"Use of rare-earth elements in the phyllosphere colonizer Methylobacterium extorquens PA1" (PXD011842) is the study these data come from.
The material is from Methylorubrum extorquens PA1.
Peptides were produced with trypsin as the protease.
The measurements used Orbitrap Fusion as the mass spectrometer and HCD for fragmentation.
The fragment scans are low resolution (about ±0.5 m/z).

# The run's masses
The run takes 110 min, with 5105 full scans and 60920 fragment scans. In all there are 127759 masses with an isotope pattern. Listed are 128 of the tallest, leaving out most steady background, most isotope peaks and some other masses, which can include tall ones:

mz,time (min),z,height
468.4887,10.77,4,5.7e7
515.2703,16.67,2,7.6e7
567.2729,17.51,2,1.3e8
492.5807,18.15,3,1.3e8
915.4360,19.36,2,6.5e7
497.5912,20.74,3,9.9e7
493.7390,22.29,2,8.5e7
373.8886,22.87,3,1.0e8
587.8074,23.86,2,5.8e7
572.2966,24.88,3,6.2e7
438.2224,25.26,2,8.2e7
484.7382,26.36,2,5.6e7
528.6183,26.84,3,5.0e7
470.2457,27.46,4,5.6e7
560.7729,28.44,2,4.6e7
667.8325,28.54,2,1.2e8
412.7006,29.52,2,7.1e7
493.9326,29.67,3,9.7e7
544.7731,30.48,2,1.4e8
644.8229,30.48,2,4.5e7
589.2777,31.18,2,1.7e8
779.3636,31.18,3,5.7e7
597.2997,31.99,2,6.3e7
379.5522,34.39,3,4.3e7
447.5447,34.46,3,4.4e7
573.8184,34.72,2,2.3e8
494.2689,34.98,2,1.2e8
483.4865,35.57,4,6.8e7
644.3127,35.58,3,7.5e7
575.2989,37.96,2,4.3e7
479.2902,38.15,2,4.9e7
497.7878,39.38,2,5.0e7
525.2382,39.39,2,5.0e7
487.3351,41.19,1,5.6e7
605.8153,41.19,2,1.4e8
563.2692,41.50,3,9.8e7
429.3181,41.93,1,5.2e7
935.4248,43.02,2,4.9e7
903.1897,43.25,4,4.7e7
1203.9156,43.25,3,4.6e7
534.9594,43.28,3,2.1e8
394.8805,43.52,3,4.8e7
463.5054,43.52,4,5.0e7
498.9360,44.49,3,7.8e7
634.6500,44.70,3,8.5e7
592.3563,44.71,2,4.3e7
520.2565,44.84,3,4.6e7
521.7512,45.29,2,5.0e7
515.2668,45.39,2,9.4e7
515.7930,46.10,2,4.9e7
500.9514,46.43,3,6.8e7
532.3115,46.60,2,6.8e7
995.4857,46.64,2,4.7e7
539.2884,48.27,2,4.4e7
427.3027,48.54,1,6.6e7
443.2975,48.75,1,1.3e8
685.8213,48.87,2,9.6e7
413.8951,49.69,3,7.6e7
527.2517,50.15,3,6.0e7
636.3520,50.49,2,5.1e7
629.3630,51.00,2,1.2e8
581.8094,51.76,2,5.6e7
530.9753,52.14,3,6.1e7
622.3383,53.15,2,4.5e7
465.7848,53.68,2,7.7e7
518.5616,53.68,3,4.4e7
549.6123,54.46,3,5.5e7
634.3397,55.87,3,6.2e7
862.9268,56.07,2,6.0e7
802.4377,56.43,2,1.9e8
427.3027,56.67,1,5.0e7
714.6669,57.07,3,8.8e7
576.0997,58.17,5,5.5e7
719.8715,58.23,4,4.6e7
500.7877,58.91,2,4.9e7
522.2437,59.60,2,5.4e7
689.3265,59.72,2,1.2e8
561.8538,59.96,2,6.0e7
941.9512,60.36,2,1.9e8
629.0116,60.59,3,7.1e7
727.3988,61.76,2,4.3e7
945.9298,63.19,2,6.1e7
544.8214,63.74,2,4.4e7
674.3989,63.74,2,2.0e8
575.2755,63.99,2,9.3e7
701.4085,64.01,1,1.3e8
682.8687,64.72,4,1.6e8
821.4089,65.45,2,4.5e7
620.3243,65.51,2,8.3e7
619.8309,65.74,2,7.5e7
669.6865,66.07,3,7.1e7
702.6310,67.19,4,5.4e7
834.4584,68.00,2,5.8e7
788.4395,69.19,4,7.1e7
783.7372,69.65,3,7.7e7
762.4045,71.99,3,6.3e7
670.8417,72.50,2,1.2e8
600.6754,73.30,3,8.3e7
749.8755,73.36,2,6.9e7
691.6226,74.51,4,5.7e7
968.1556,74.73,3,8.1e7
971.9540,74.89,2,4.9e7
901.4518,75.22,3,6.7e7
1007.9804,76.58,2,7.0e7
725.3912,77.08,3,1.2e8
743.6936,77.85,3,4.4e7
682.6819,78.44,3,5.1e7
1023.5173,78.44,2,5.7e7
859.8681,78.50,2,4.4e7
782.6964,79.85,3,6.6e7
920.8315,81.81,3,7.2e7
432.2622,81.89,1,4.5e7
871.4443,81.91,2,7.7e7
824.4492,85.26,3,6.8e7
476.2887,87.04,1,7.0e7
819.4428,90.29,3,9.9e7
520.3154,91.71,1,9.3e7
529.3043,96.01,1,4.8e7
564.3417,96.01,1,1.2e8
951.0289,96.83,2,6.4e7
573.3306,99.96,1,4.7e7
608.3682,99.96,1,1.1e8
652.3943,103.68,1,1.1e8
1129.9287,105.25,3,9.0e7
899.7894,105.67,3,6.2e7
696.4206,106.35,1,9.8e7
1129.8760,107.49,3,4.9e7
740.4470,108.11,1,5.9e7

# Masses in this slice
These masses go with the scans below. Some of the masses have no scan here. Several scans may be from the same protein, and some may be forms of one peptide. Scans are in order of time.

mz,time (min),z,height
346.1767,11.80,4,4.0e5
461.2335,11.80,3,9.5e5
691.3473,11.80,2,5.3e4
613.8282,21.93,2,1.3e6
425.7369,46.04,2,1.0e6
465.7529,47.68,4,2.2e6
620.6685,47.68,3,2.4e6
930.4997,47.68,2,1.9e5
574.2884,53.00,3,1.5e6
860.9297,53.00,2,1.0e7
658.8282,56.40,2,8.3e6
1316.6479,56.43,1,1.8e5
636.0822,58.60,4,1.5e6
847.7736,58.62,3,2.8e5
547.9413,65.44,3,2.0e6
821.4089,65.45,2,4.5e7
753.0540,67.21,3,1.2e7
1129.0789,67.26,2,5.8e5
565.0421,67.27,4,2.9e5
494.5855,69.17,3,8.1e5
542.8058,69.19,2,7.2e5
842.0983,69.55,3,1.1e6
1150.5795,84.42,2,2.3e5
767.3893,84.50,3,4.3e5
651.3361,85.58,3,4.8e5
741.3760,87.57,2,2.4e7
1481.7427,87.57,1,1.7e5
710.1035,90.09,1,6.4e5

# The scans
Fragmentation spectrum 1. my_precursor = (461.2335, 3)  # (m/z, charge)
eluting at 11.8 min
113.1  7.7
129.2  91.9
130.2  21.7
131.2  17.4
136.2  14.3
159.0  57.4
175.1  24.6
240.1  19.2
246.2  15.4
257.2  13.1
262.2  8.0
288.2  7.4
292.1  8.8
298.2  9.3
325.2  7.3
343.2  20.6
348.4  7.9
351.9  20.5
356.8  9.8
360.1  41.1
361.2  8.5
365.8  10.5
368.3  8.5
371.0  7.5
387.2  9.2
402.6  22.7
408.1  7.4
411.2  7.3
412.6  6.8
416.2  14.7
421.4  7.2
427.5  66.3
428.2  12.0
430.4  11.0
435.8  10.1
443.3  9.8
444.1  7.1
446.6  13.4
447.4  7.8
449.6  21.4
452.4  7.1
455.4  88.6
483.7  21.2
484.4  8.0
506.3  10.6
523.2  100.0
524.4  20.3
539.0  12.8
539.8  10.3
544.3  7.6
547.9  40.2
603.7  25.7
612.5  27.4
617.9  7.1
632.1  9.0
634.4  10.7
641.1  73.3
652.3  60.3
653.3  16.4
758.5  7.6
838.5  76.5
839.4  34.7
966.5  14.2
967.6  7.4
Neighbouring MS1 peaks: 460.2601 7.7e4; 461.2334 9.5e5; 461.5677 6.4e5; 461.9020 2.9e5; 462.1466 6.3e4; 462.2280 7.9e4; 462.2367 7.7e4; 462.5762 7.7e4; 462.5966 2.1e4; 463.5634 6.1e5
Candidate: TGEKKWEYNAR
Confidence: confident
Explained peaks: 175.1 y1, 246.2 y2, 360.1 y3, 523.2 y4, 262.2 y4^2, 652.3 y5, 838.5 y6, 966.5 y7, 483.7 y7^2, 547.9 y8^2, 612.5 y9^2, 641.1 y10^2, 427.5 y10^3, 288.2 b3, 416.2 b4, 544.3 b5, 430.4 b7^2, 343.2 y3-17, 506.3 y4-17, 634.4 y5-18, 539.0 y8-18^2, 356.8 b6-18^2, 421.4 b7-18^2, 365.8 b6^2 or y8^3, 455.4 precursor-18^3, 136.2 immonium Y, 361.2 y3 iso1, 524.4 y4 iso1, 653.3 y5 iso1, 839.4 y6 iso1, 967.6 y7 iso1

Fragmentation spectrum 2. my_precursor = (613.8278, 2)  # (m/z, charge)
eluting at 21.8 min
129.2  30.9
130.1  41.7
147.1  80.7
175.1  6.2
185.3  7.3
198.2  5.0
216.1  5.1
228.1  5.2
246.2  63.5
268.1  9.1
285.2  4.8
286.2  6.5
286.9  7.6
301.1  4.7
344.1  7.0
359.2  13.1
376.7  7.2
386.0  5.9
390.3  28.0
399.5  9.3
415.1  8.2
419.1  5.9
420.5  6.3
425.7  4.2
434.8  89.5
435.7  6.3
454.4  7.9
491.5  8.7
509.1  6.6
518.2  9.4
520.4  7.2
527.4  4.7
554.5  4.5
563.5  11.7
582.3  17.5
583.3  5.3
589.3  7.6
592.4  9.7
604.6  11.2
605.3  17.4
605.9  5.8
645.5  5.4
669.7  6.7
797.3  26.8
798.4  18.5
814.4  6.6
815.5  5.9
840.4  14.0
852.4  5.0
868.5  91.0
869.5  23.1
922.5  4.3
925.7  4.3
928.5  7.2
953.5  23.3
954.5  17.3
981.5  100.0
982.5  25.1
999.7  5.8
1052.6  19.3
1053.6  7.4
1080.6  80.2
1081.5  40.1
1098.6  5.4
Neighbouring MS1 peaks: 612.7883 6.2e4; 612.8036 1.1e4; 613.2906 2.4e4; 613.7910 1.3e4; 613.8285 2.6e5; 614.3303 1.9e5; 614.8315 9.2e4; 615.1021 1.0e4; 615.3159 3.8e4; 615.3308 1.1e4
Candidate: [-17.0265]-QRGQESQALVK
Confidence: confident
Explained peaks: 147.1 y1, 246.2 y2, 359.2 y3, 645.5 y6, 268.1 b2, 582.3 b5, 797.3 b7, 399.5 b7^2, 868.5 b8, 434.8 b8^2, 981.5 b9, 491.5 b9^2, 1080.6 b10, 129.2 y1-18, 130.1 y1-17, 228.1 y2-18, 1098.6 y10-17, 840.4 a8, 953.5 a9, 604.6 precursor-18^2, 583.3 b5 iso1, 869.5 b8 iso1, 982.5 b9 iso1, 1081.5 b10 iso1

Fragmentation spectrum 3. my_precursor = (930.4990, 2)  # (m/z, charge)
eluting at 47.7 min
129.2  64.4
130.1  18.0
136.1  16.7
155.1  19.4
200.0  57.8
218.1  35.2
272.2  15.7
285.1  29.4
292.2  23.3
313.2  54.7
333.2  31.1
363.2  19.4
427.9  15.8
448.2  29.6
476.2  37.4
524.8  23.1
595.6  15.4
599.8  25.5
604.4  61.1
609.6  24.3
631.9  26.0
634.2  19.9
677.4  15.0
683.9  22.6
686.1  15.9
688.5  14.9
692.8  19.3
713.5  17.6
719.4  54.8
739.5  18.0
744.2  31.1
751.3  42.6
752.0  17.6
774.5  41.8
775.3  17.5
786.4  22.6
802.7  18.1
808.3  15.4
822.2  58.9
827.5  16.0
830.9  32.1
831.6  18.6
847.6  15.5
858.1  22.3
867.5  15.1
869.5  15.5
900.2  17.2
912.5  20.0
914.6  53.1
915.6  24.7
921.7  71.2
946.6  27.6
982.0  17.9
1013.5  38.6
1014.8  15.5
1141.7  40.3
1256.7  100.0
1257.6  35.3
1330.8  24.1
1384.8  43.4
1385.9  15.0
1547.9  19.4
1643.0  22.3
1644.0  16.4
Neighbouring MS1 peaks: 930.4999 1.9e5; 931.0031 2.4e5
Candidate: GAALYKDKVYFGTLDAK
Confidence: confident
Explained peaks: 218.1 y2, 333.2 y3, 751.3 y7, 914.6 y8, 1013.5 y9, 1141.7 y10, 1256.7 y11, 1384.8 y12, 692.8 y12^2, 1547.9 y13, 774.5 y13^2, 830.9 y14^2, 200.0 b3, 313.2 b4, 476.2 b5, 719.4 b7, 847.6 b8, 946.6 b9, 683.9 y12-18^2, 285.1 a4, 448.2 a5, 129.2 b2 or y1-18, 604.4 y6 or b6, 822.2 b15^2 or y14-18^2, 921.7 precursor-18^2, 136.1 immonium Y, 915.6 y8 iso1, 1257.6 y11 iso1, 1385.9 y12 iso1

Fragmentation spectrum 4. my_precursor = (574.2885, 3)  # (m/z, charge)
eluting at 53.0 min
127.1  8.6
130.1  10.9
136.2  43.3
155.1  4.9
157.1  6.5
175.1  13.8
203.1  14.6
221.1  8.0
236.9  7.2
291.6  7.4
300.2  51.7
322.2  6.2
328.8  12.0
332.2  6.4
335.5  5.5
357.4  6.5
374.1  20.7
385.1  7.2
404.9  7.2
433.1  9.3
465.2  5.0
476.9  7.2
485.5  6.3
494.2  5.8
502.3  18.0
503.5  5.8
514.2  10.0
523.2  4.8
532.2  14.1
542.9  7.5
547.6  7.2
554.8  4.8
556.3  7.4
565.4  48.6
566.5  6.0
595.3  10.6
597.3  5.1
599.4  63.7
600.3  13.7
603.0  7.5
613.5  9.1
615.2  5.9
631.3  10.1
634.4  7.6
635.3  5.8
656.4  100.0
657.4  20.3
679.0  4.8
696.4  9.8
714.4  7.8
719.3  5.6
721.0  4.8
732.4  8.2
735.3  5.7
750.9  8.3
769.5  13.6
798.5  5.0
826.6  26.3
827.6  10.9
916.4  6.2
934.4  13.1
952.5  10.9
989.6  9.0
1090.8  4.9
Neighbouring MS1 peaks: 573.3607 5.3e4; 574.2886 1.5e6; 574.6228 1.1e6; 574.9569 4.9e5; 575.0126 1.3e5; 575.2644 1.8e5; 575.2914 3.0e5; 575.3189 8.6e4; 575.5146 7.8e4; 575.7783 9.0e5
Candidate: TTDDVVTYGLGPQAQR
Confidence: confident
Explained peaks: 175.1 y1, 374.1 y3, 502.3 y4, 599.4 y5, 656.4 y6, 328.8 y6^2, 769.5 y7, 826.6 y8, 989.6 y9, 595.3 y11^2, 203.1 b2, 433.1 b4, 532.2 b5, 631.3 b6, 732.4 b7, 952.5 b9, 476.9 b9^2, 750.9 y14-18^2, 514.2 b5-18, 714.4 b7-18, 934.4 b9-18, 300.2 y5^2 or b3-18, 136.2 immonium Y, 503.5 y4 iso1, 600.3 y5 iso1, 657.4 y6 iso1, 827.6 y8 iso1

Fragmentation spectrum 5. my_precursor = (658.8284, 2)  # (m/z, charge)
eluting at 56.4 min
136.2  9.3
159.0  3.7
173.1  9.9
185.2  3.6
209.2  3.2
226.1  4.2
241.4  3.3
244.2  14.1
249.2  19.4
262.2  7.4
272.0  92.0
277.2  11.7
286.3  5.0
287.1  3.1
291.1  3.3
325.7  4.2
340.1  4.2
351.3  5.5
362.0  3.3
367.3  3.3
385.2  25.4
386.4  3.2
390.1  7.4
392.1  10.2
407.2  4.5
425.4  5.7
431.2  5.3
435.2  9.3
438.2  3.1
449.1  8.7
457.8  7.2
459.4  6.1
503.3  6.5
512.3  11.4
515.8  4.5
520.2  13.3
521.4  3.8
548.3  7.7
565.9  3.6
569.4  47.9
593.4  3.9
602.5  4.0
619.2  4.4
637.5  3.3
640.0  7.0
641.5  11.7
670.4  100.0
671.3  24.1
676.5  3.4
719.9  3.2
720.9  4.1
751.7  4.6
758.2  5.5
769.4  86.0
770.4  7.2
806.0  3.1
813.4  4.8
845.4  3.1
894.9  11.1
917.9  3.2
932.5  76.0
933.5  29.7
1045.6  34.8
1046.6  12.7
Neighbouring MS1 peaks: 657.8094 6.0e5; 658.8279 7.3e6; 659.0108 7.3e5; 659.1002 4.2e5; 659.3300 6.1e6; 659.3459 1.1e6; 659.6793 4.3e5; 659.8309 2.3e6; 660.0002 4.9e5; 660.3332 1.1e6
Candidate: DGVLYVTGSYSR
Confidence: confident
Explained peaks: 262.2 y2, 425.4 y3, 512.3 y4, 569.4 y5, 670.4 y6, 769.4 y7, 932.5 y8, 1045.6 y9, 173.1 b2, 272.0 b3, 385.2 b4, 548.3 b5, 407.2 y3-18, 367.3 b4-18, 520.2 a5, 244.2 a3 or y2-18, 136.2 immonium Y, 386.4 b4 iso1, 671.3 y6 iso1, 770.4 y7 iso1, 933.5 y8 iso1, 1046.6 y9 iso1

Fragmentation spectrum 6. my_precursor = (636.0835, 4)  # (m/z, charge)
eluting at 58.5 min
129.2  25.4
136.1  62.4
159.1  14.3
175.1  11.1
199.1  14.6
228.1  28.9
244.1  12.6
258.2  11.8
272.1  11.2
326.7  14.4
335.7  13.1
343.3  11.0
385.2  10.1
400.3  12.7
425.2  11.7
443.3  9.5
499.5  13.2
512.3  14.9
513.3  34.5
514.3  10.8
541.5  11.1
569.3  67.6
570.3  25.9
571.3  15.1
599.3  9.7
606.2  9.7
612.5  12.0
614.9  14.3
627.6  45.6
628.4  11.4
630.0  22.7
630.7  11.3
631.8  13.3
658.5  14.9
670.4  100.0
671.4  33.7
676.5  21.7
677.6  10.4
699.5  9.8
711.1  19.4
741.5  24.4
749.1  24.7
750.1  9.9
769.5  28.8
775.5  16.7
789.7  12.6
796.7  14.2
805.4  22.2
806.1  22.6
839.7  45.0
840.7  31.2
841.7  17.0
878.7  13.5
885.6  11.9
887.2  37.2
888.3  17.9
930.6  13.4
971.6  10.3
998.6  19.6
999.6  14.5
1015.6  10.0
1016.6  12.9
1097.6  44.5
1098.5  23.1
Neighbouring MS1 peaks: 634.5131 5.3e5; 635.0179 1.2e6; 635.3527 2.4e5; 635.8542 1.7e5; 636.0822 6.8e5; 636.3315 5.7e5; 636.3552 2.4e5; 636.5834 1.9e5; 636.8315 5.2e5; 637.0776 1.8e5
Relative to scan 5, this peptide measures about 1224.66 Da heavier. The peaks in common include that scan's y3, y4, y5, y6 and y7.
Candidate: QRGQESQALVKDGVLYVTGSYSR
Confidence: confident
Explained peaks: 175.1 y1, 425.2 y3, 512.3 y4, 569.3 y5, 670.4 y6, 335.7 y6^2, 769.5 y7, 385.2 y7^2, 599.3 b5, 885.6 b8, 443.3 b8^2, 998.6 b9, 1097.6 b10, 699.5 b13^2, 749.1 b14^2, 887.2 b16^2, 1015.6 b19^2, 796.7 b15-18^2, 805.4 b15^2 or y22^3, 631.8 precursor-18^4, 136.1 immonium Y, 570.3 y5 iso1, 671.4 y6 iso1, 999.6 b9 iso1, 1098.5 b10 iso1

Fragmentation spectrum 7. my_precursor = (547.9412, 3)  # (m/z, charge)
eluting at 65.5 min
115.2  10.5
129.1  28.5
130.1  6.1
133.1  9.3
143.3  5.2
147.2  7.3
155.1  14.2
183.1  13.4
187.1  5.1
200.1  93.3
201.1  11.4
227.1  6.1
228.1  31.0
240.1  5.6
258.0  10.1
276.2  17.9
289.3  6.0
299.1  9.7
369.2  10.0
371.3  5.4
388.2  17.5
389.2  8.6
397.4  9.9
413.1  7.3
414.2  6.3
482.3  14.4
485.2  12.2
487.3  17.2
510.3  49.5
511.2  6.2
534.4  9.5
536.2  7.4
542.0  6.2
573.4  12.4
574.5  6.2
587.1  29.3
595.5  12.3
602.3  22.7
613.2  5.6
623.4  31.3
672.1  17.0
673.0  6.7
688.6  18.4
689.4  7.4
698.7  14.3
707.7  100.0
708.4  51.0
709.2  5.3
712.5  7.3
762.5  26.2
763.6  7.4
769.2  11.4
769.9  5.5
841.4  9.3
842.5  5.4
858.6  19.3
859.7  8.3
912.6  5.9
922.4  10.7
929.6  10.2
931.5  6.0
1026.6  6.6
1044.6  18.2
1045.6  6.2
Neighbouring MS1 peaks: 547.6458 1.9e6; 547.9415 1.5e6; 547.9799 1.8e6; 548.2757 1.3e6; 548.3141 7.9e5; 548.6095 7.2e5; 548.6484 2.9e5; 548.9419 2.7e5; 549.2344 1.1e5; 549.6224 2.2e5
Candidate: LPEGILPC[+57.0215]C[+57.0215]DVVNR
Confidence: confident
Explained peaks: 289.3 y2, 388.2 y3, 487.3 y4, 602.3 y5, 762.5 y6, 922.4 y7, 183.1 a2, 369.2 a4, 482.3 a5, 510.3 b5 or y8^2, 623.4 b6 or y10^2, 542.0 precursor-18^3, 763.6 y6 iso1

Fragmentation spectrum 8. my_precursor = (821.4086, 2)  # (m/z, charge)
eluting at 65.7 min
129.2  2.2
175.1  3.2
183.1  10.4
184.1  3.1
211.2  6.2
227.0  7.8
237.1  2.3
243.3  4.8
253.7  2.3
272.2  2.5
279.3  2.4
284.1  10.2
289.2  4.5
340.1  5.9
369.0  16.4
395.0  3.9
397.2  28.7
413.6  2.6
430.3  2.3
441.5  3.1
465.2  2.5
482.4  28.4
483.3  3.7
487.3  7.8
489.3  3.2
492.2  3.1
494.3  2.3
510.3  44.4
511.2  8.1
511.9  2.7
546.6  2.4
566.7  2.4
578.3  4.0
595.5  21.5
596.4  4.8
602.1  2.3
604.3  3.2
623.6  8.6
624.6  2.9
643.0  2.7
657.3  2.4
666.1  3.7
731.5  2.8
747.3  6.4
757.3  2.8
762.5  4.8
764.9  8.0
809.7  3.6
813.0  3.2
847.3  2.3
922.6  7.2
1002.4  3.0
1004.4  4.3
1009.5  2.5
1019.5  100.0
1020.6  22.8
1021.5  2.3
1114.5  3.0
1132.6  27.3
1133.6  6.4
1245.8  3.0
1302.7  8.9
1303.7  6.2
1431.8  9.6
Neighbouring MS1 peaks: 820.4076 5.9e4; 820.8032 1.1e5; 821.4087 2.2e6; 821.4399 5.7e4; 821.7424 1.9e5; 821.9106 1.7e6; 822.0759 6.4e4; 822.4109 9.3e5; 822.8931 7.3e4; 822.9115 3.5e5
The same neutral mass as scan 7, in a different charge state and at about the same time. The peaks in common include scan 7's y2, y4, y6 and y7.
Candidate: LPEGILPC[+57.0215]C[+57.0215]DVVNR
Confidence: confident
Explained peaks: 175.1 y1, 289.2 y2, 487.3 y4, 762.5 y6, 922.6 y7, 1019.5 y8, 1132.6 y9, 1245.8 y10, 1302.7 y11, 1431.8 y12, 764.9 y13^2, 211.2 b2, 340.1 b3, 397.2 b4, 510.3 b5, 272.2 y2-17, 1002.4 y8-17, 1114.5 y9-18, 492.2 b5-18, 183.1 a2, 482.4 a5, 595.5 a6, 623.6 b6 or y10^2, 511.2 b5 iso1, 1020.6 y8 iso1, 1133.6 y9 iso1, 1303.7 y11 iso1

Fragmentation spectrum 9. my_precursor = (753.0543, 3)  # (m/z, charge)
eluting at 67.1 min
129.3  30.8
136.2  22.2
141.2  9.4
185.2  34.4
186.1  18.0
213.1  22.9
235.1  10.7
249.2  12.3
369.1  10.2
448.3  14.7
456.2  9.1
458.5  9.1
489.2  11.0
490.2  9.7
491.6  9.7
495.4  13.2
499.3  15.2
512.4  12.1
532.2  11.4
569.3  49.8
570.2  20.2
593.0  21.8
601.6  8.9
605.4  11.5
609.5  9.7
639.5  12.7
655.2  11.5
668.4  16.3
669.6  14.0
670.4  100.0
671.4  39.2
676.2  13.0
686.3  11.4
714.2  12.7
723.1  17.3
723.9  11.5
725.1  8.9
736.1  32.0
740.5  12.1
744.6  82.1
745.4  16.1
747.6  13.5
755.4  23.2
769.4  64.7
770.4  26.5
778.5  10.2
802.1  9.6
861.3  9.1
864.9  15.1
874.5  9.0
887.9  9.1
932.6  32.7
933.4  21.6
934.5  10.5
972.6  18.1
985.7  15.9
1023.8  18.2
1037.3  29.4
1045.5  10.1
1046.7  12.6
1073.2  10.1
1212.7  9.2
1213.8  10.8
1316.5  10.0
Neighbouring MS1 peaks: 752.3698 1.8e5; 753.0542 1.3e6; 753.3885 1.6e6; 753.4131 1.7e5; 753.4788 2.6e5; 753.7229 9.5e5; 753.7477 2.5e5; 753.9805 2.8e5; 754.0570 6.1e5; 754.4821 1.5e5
Compared with scan 6, this peptide measures about 284.16 Da lighter. Shared peaks include scan 6's y5, y6 and y7.
Candidate: GQESQALVKDGVLYVTGSYSR
Confidence: confident
Explained peaks: 213.1 y3^2, 569.3 y5, 670.4 y6, 769.4 y7, 932.6 y8, 1045.5 y9, 601.6 y11^2, 1316.5 y12, 723.1 y13^2, 1212.7 b12, 744.6 b14^2, 736.1 b14-18^2, 686.3 a7, 136.2 immonium Y, 570.2 y5 iso1, 671.4 y6 iso1, 770.4 y7 iso1, 933.4 y8 iso1

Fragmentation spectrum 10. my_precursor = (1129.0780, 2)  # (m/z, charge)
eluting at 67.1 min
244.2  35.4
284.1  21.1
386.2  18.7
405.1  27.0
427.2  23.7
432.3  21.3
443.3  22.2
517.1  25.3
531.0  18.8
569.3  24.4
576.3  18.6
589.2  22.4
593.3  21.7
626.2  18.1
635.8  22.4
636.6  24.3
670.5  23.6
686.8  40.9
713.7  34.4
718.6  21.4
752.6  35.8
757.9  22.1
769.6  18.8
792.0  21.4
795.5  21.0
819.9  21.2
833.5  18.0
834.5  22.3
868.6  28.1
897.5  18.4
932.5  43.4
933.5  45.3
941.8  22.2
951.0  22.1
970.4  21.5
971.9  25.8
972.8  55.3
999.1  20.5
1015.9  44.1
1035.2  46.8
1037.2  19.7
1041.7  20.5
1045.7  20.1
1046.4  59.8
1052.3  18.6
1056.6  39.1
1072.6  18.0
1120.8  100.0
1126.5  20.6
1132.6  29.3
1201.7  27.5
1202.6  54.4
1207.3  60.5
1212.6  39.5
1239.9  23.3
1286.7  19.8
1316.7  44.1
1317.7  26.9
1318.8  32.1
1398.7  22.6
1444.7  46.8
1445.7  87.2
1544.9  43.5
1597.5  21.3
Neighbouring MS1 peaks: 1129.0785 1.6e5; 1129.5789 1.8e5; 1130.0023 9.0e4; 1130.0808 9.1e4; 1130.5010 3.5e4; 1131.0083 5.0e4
Same neutral mass as scan 9, in a different charge state and at about the same time. Shared peaks include scan 9's b12, y5, y8, y9 and y12.
Candidate: GQESQALVKDGVLYVTGSYSR
Confidence: confident
Explained peaks: 569.3 y5, 932.5 y8, 1045.7 y9, 1201.7 y11, 1316.7 y12, 1444.7 y13, 1056.6 b10, 1212.6 b12, 244.2 y2-18, 819.9 y15-18^2, 795.5 b8-18, 1317.7 y12 iso1

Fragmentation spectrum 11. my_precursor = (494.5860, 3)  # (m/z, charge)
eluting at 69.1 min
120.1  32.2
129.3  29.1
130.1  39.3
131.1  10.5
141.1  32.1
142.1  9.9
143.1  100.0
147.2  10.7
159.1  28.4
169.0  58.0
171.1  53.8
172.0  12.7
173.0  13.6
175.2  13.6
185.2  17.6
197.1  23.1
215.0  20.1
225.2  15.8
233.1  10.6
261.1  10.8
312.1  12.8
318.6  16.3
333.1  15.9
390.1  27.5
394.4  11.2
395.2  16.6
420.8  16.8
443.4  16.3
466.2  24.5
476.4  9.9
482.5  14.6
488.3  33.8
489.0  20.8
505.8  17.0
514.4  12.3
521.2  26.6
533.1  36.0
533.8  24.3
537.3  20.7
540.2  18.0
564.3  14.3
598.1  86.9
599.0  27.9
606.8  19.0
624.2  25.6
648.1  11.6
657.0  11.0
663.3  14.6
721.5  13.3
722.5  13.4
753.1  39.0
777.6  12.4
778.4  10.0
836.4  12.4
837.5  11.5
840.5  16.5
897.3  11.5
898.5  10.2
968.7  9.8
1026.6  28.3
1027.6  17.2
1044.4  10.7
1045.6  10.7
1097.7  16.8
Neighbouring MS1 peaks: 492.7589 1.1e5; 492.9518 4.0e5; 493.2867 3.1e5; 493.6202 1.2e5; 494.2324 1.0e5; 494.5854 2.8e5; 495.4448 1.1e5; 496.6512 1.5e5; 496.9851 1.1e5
Candidate: GLVPAWSFSFGGEK
Confidence: confident
Explained peaks: 333.1 y3, 390.1 y4, 624.2 y6, 1044.4 y9, 606.8 y11^2, 171.1 b2, 143.1 a2, 420.8 b8-18^2 or y8-18^2, 120.1 immonium F, 159.1 immonium W

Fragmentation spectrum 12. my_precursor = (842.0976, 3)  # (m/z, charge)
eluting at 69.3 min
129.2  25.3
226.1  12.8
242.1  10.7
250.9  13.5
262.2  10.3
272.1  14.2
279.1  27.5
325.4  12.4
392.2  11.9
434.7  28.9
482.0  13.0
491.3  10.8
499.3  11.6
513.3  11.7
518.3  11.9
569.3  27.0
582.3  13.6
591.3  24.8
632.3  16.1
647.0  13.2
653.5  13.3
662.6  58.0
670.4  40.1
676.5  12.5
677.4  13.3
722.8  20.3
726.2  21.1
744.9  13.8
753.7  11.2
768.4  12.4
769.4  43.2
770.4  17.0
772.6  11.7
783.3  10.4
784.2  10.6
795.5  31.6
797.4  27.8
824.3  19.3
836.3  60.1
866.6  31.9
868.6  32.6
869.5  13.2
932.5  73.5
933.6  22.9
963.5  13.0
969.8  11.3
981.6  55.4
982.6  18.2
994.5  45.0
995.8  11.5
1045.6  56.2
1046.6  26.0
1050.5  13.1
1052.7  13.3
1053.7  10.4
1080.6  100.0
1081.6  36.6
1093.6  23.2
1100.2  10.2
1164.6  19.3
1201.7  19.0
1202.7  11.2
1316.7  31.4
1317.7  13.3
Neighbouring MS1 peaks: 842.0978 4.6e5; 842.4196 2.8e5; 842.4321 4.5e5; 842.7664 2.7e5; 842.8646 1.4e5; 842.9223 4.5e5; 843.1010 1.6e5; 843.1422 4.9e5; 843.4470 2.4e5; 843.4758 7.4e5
Compared with scan 6, this peptide measures about 17.03 Da lighter. Recurring here: that scan's y5, y6 and y7. Moved by the same mass, divided by the ion's charge: scan 6's b5 to 582.3, b8 to 868.6, b8^2 to 434.7, b9 to 981.6, b10 to 1080.6.
Candidate: [-17.0265]-QRGQESQALVKDGVLYVTGSYSR
Confidence: confident
Explained peaks: 262.2 y2, 569.3 y5, 670.4 y6, 769.4 y7, 932.5 y8, 1045.6 y9, 1201.7 y11, 1316.7 y12, 722.8 y13^2, 772.6 y14^2, 582.3 b5, 797.4 b7, 868.6 b8, 434.7 b8^2, 981.6 b9, 491.3 b9^2, 1080.6 b10, 662.6 b12^2, 1050.5 b20^2, 653.5 b12-18^2, 969.8 b18-18^2, 836.3 precursor-18^3, 770.4 y7 iso1, 869.5 b8 iso1, 933.6 y8 iso1, 982.6 b9 iso1, 1046.6 y9 iso1, 1081.6 b10 iso1, 1202.7 y11 iso1, 1317.7 y12 iso1

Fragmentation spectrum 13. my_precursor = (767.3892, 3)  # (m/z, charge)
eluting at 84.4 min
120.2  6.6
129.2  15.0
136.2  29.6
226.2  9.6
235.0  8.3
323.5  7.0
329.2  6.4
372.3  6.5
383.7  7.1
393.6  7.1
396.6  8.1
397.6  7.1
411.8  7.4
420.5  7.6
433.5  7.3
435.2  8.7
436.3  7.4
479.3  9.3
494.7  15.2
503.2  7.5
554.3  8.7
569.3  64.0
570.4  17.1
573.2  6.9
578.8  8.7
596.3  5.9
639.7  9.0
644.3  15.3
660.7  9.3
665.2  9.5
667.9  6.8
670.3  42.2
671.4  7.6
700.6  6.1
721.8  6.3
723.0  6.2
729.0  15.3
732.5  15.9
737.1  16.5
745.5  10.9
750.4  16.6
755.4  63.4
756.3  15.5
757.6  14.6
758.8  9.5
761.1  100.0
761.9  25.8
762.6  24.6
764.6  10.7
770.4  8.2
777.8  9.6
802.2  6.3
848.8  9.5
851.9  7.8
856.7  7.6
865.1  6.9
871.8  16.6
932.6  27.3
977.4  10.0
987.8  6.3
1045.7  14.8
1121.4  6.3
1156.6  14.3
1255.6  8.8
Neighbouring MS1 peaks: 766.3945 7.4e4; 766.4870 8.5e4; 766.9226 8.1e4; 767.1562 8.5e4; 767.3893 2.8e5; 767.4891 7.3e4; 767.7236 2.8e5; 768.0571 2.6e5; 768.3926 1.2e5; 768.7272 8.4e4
Candidate: [+43.0058]-GQESQALVKDGVLYVTGSYSR
Confidence: doubtful
Explained peaks: 569.3 y5, 670.3 y6, 932.6 y8, 573.2 b5, 644.3 b6, 1156.6 b11, 578.8 b11^2, 1255.6 b12, 757.6 b14-18^2, 761.1 precursor-18^3, 136.2 immonium Y, 570.4 y5 iso1, 671.4 y6 iso1

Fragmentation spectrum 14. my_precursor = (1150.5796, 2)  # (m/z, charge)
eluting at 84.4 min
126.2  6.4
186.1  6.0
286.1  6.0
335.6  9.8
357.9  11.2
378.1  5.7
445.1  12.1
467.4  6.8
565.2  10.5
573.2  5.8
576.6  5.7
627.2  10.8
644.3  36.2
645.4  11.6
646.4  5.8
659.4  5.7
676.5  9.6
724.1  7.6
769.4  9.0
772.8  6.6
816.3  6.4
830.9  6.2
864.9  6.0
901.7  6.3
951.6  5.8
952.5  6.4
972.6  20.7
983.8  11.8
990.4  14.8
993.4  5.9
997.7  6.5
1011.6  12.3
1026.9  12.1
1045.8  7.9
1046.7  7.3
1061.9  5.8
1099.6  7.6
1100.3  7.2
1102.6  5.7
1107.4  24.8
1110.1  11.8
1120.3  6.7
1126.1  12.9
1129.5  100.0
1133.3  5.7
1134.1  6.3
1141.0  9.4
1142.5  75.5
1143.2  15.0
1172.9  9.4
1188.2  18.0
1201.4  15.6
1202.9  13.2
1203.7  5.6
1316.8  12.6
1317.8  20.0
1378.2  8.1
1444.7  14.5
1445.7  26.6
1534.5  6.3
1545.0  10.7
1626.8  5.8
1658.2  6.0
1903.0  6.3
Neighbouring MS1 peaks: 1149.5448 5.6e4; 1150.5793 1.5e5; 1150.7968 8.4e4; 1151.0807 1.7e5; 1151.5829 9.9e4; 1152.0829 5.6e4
Relative to scan 10, this peptide measures about 43.00 Da heavier. Shared peaks include that scan's y11, y12 and y13. Moved by the same mass: that scan's b10 to 1099.6.
Candidate: [+43.0058]-GQESQALVKDGVLYVTGSYSR
Confidence: leaning
Explained peaks: 769.4 y7, 1201.4 y11, 1316.8 y12, 1444.7 y13, 357.9 b3, 445.1 b4, 573.2 b5, 644.3 b6, 1099.6 b10, 627.2 b6-17, 1142.5 precursor-17^2, 645.4 b6 iso1

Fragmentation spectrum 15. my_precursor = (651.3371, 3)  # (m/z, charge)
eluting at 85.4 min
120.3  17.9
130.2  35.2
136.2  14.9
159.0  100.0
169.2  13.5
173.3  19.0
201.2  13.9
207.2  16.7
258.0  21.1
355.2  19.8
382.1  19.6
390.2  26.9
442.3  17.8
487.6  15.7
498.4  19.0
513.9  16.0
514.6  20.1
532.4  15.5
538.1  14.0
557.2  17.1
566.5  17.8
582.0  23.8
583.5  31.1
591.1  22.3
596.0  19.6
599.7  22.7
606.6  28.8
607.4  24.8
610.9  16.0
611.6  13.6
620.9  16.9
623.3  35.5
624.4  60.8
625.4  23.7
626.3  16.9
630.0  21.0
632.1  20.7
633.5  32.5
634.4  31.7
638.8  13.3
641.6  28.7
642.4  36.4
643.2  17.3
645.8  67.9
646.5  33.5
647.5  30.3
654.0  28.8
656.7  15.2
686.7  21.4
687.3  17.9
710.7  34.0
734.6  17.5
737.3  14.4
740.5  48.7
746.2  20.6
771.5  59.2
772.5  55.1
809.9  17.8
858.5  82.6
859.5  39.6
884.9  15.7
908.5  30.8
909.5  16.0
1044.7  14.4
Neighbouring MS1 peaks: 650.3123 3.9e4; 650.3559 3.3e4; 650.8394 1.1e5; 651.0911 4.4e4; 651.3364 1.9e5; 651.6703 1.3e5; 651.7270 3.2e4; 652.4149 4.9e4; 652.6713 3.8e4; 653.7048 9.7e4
Candidate: DNIKGLVPAWSFSFGGEK
Confidence: fairly confident
Explained peaks: 390.2 y4, 624.4 y6, 771.5 y7, 858.5 y8, 740.5 b7, 908.5 b9, 130.2 y1-17, 513.9 y9-18^2, 645.8 precursor-18^3, 120.3 immonium F, 159.0 immonium W, 625.4 y6 iso1, 859.5 y8 iso1, 909.5 b9 iso1

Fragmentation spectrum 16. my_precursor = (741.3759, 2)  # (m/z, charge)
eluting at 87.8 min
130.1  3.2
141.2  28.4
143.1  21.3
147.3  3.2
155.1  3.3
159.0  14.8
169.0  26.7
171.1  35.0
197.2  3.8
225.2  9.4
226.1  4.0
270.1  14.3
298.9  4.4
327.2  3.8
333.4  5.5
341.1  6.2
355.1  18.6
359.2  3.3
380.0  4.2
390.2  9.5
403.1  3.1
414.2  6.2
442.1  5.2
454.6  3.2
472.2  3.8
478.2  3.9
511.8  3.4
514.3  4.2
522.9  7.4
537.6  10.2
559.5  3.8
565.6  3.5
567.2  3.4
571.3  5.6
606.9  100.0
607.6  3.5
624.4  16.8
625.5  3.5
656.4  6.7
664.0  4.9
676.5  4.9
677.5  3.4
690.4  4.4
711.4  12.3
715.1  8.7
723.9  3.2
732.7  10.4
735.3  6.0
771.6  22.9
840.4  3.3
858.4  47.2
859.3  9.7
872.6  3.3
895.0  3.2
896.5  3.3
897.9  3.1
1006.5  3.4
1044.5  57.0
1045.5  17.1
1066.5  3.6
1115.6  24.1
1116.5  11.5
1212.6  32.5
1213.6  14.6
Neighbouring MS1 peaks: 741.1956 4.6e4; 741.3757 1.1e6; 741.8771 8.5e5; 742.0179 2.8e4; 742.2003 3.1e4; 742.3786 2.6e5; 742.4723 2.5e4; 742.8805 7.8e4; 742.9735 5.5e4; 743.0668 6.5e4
Same neutral mass as scan 11, at another charge, but 19 min later. Shared peaks include that scan's b2, y4, y9 and y11^2.
Candidate: GLVPAWSFSFGGEK
Confidence: confident
Explained peaks: 390.2 y4, 771.6 y7, 858.4 y8, 1044.5 y9, 522.9 y9^2, 1115.6 y10, 1212.6 y11, 606.9 y11^2, 656.4 y12^2, 171.1 b2, 270.1 b3, 711.4 b7, 130.1 y1-17, 143.1 a2, 624.4 y6 or b6, 732.7 precursor-18^2, 159.0 immonium W, 859.3 y8 iso1, 1045.5 y9 iso1, 1116.5 y10 iso1, 1213.6 y11 iso1

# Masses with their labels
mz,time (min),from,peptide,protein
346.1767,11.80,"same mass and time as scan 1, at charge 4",TGEKKWEYNAR,Dehydrogenase (A0A1S1P2Q2)
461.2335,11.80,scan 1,TGEKKWEYNAR,Dehydrogenase (A0A1S1P2Q2)
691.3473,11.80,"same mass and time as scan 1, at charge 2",TGEKKWEYNAR,Dehydrogenase (A0A1S1P2Q2)
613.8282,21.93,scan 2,[-17.0265]-QRGQESQALVK,Dehydrogenase (A0A1S1P2Q2)
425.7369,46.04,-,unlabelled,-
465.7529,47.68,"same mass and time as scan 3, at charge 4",GAALYKDKVYFGTLDAK,Dehydrogenase (A0A1S1P2Q2)
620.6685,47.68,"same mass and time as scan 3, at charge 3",GAALYKDKVYFGTLDAK,Dehydrogenase (A0A1S1P2Q2)
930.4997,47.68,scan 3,GAALYKDKVYFGTLDAK,Dehydrogenase (A0A1S1P2Q2)
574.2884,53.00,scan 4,TTDDVVTYGLGPQAQR,Dehydrogenase (A0A1S1P2Q2)
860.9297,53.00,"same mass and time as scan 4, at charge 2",TTDDVVTYGLGPQAQR,Dehydrogenase (A0A1S1P2Q2)
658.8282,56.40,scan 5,DGVLYVTGSYSR,Dehydrogenase (A0A1S1P2Q2)
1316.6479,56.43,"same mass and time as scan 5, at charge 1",DGVLYVTGSYSR,Dehydrogenase (A0A1S1P2Q2)
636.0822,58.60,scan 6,QRGQESQALVKDGVLYVTGSYSR,Dehydrogenase (A0A1S1P2Q2)
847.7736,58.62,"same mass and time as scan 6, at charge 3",QRGQESQALVKDGVLYVTGSYSR,Dehydrogenase (A0A1S1P2Q2)
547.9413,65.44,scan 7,LPEGILPC[+57.0215]C[+57.0215]DVVNR,Dehydrogenase (A0A1S1P2Q2)
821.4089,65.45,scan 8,LPEGILPC[+57.0215]C[+57.0215]DVVNR,Dehydrogenase (A0A1S1P2Q2)
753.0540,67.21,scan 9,GQESQALVKDGVLYVTGSYSR,Dehydrogenase (A0A1S1P2Q2)
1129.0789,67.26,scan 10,GQESQALVKDGVLYVTGSYSR,Dehydrogenase (A0A1S1P2Q2)
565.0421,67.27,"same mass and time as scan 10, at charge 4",GQESQALVKDGVLYVTGSYSR,Dehydrogenase (A0A1S1P2Q2)
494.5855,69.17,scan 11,GLVPAWSFSFGGEK,Dehydrogenase (A0A1S1P2Q2)
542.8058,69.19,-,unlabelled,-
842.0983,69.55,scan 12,[-17.0265]-QRGQESQALVKDGVLYVTGSYSR,Dehydrogenase (A0A1S1P2Q2)
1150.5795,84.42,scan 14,[+43.0058]-GQESQALVKDGVLYVTGSYSR (uncertain),"Dehydrogenase (A0A1S1P2Q2), if the peptide is right"
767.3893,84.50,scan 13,[+43.0058]-GQESQALVKDGVLYVTGSYSR (only a guess),"Dehydrogenase (A0A1S1P2Q2), if the peptide is right"
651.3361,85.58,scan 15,DNIKGLVPAWSFSFGGEK,Dehydrogenase (A0A1S1P2Q2)
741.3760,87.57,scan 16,GLVPAWSFSFGGEK,Dehydrogenase (A0A1S1P2Q2)
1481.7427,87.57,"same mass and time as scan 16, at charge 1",GLVPAWSFSFGGEK,Dehydrogenase (A0A1S1P2Q2)
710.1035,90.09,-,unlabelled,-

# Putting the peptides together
- Scans 1, 2, 3, 4, 5, 6, 7, 8, 9, 10, 11, 12, 15 and 16: 10 peptides of Dehydrogenase (BK022_18175, A0A1S1P2Q2, Methylorubrum extorquens). These scans cover residues 39-54, 64-104 and 112-153 of its 587 residues. Scans 13 and 14 may belong here too.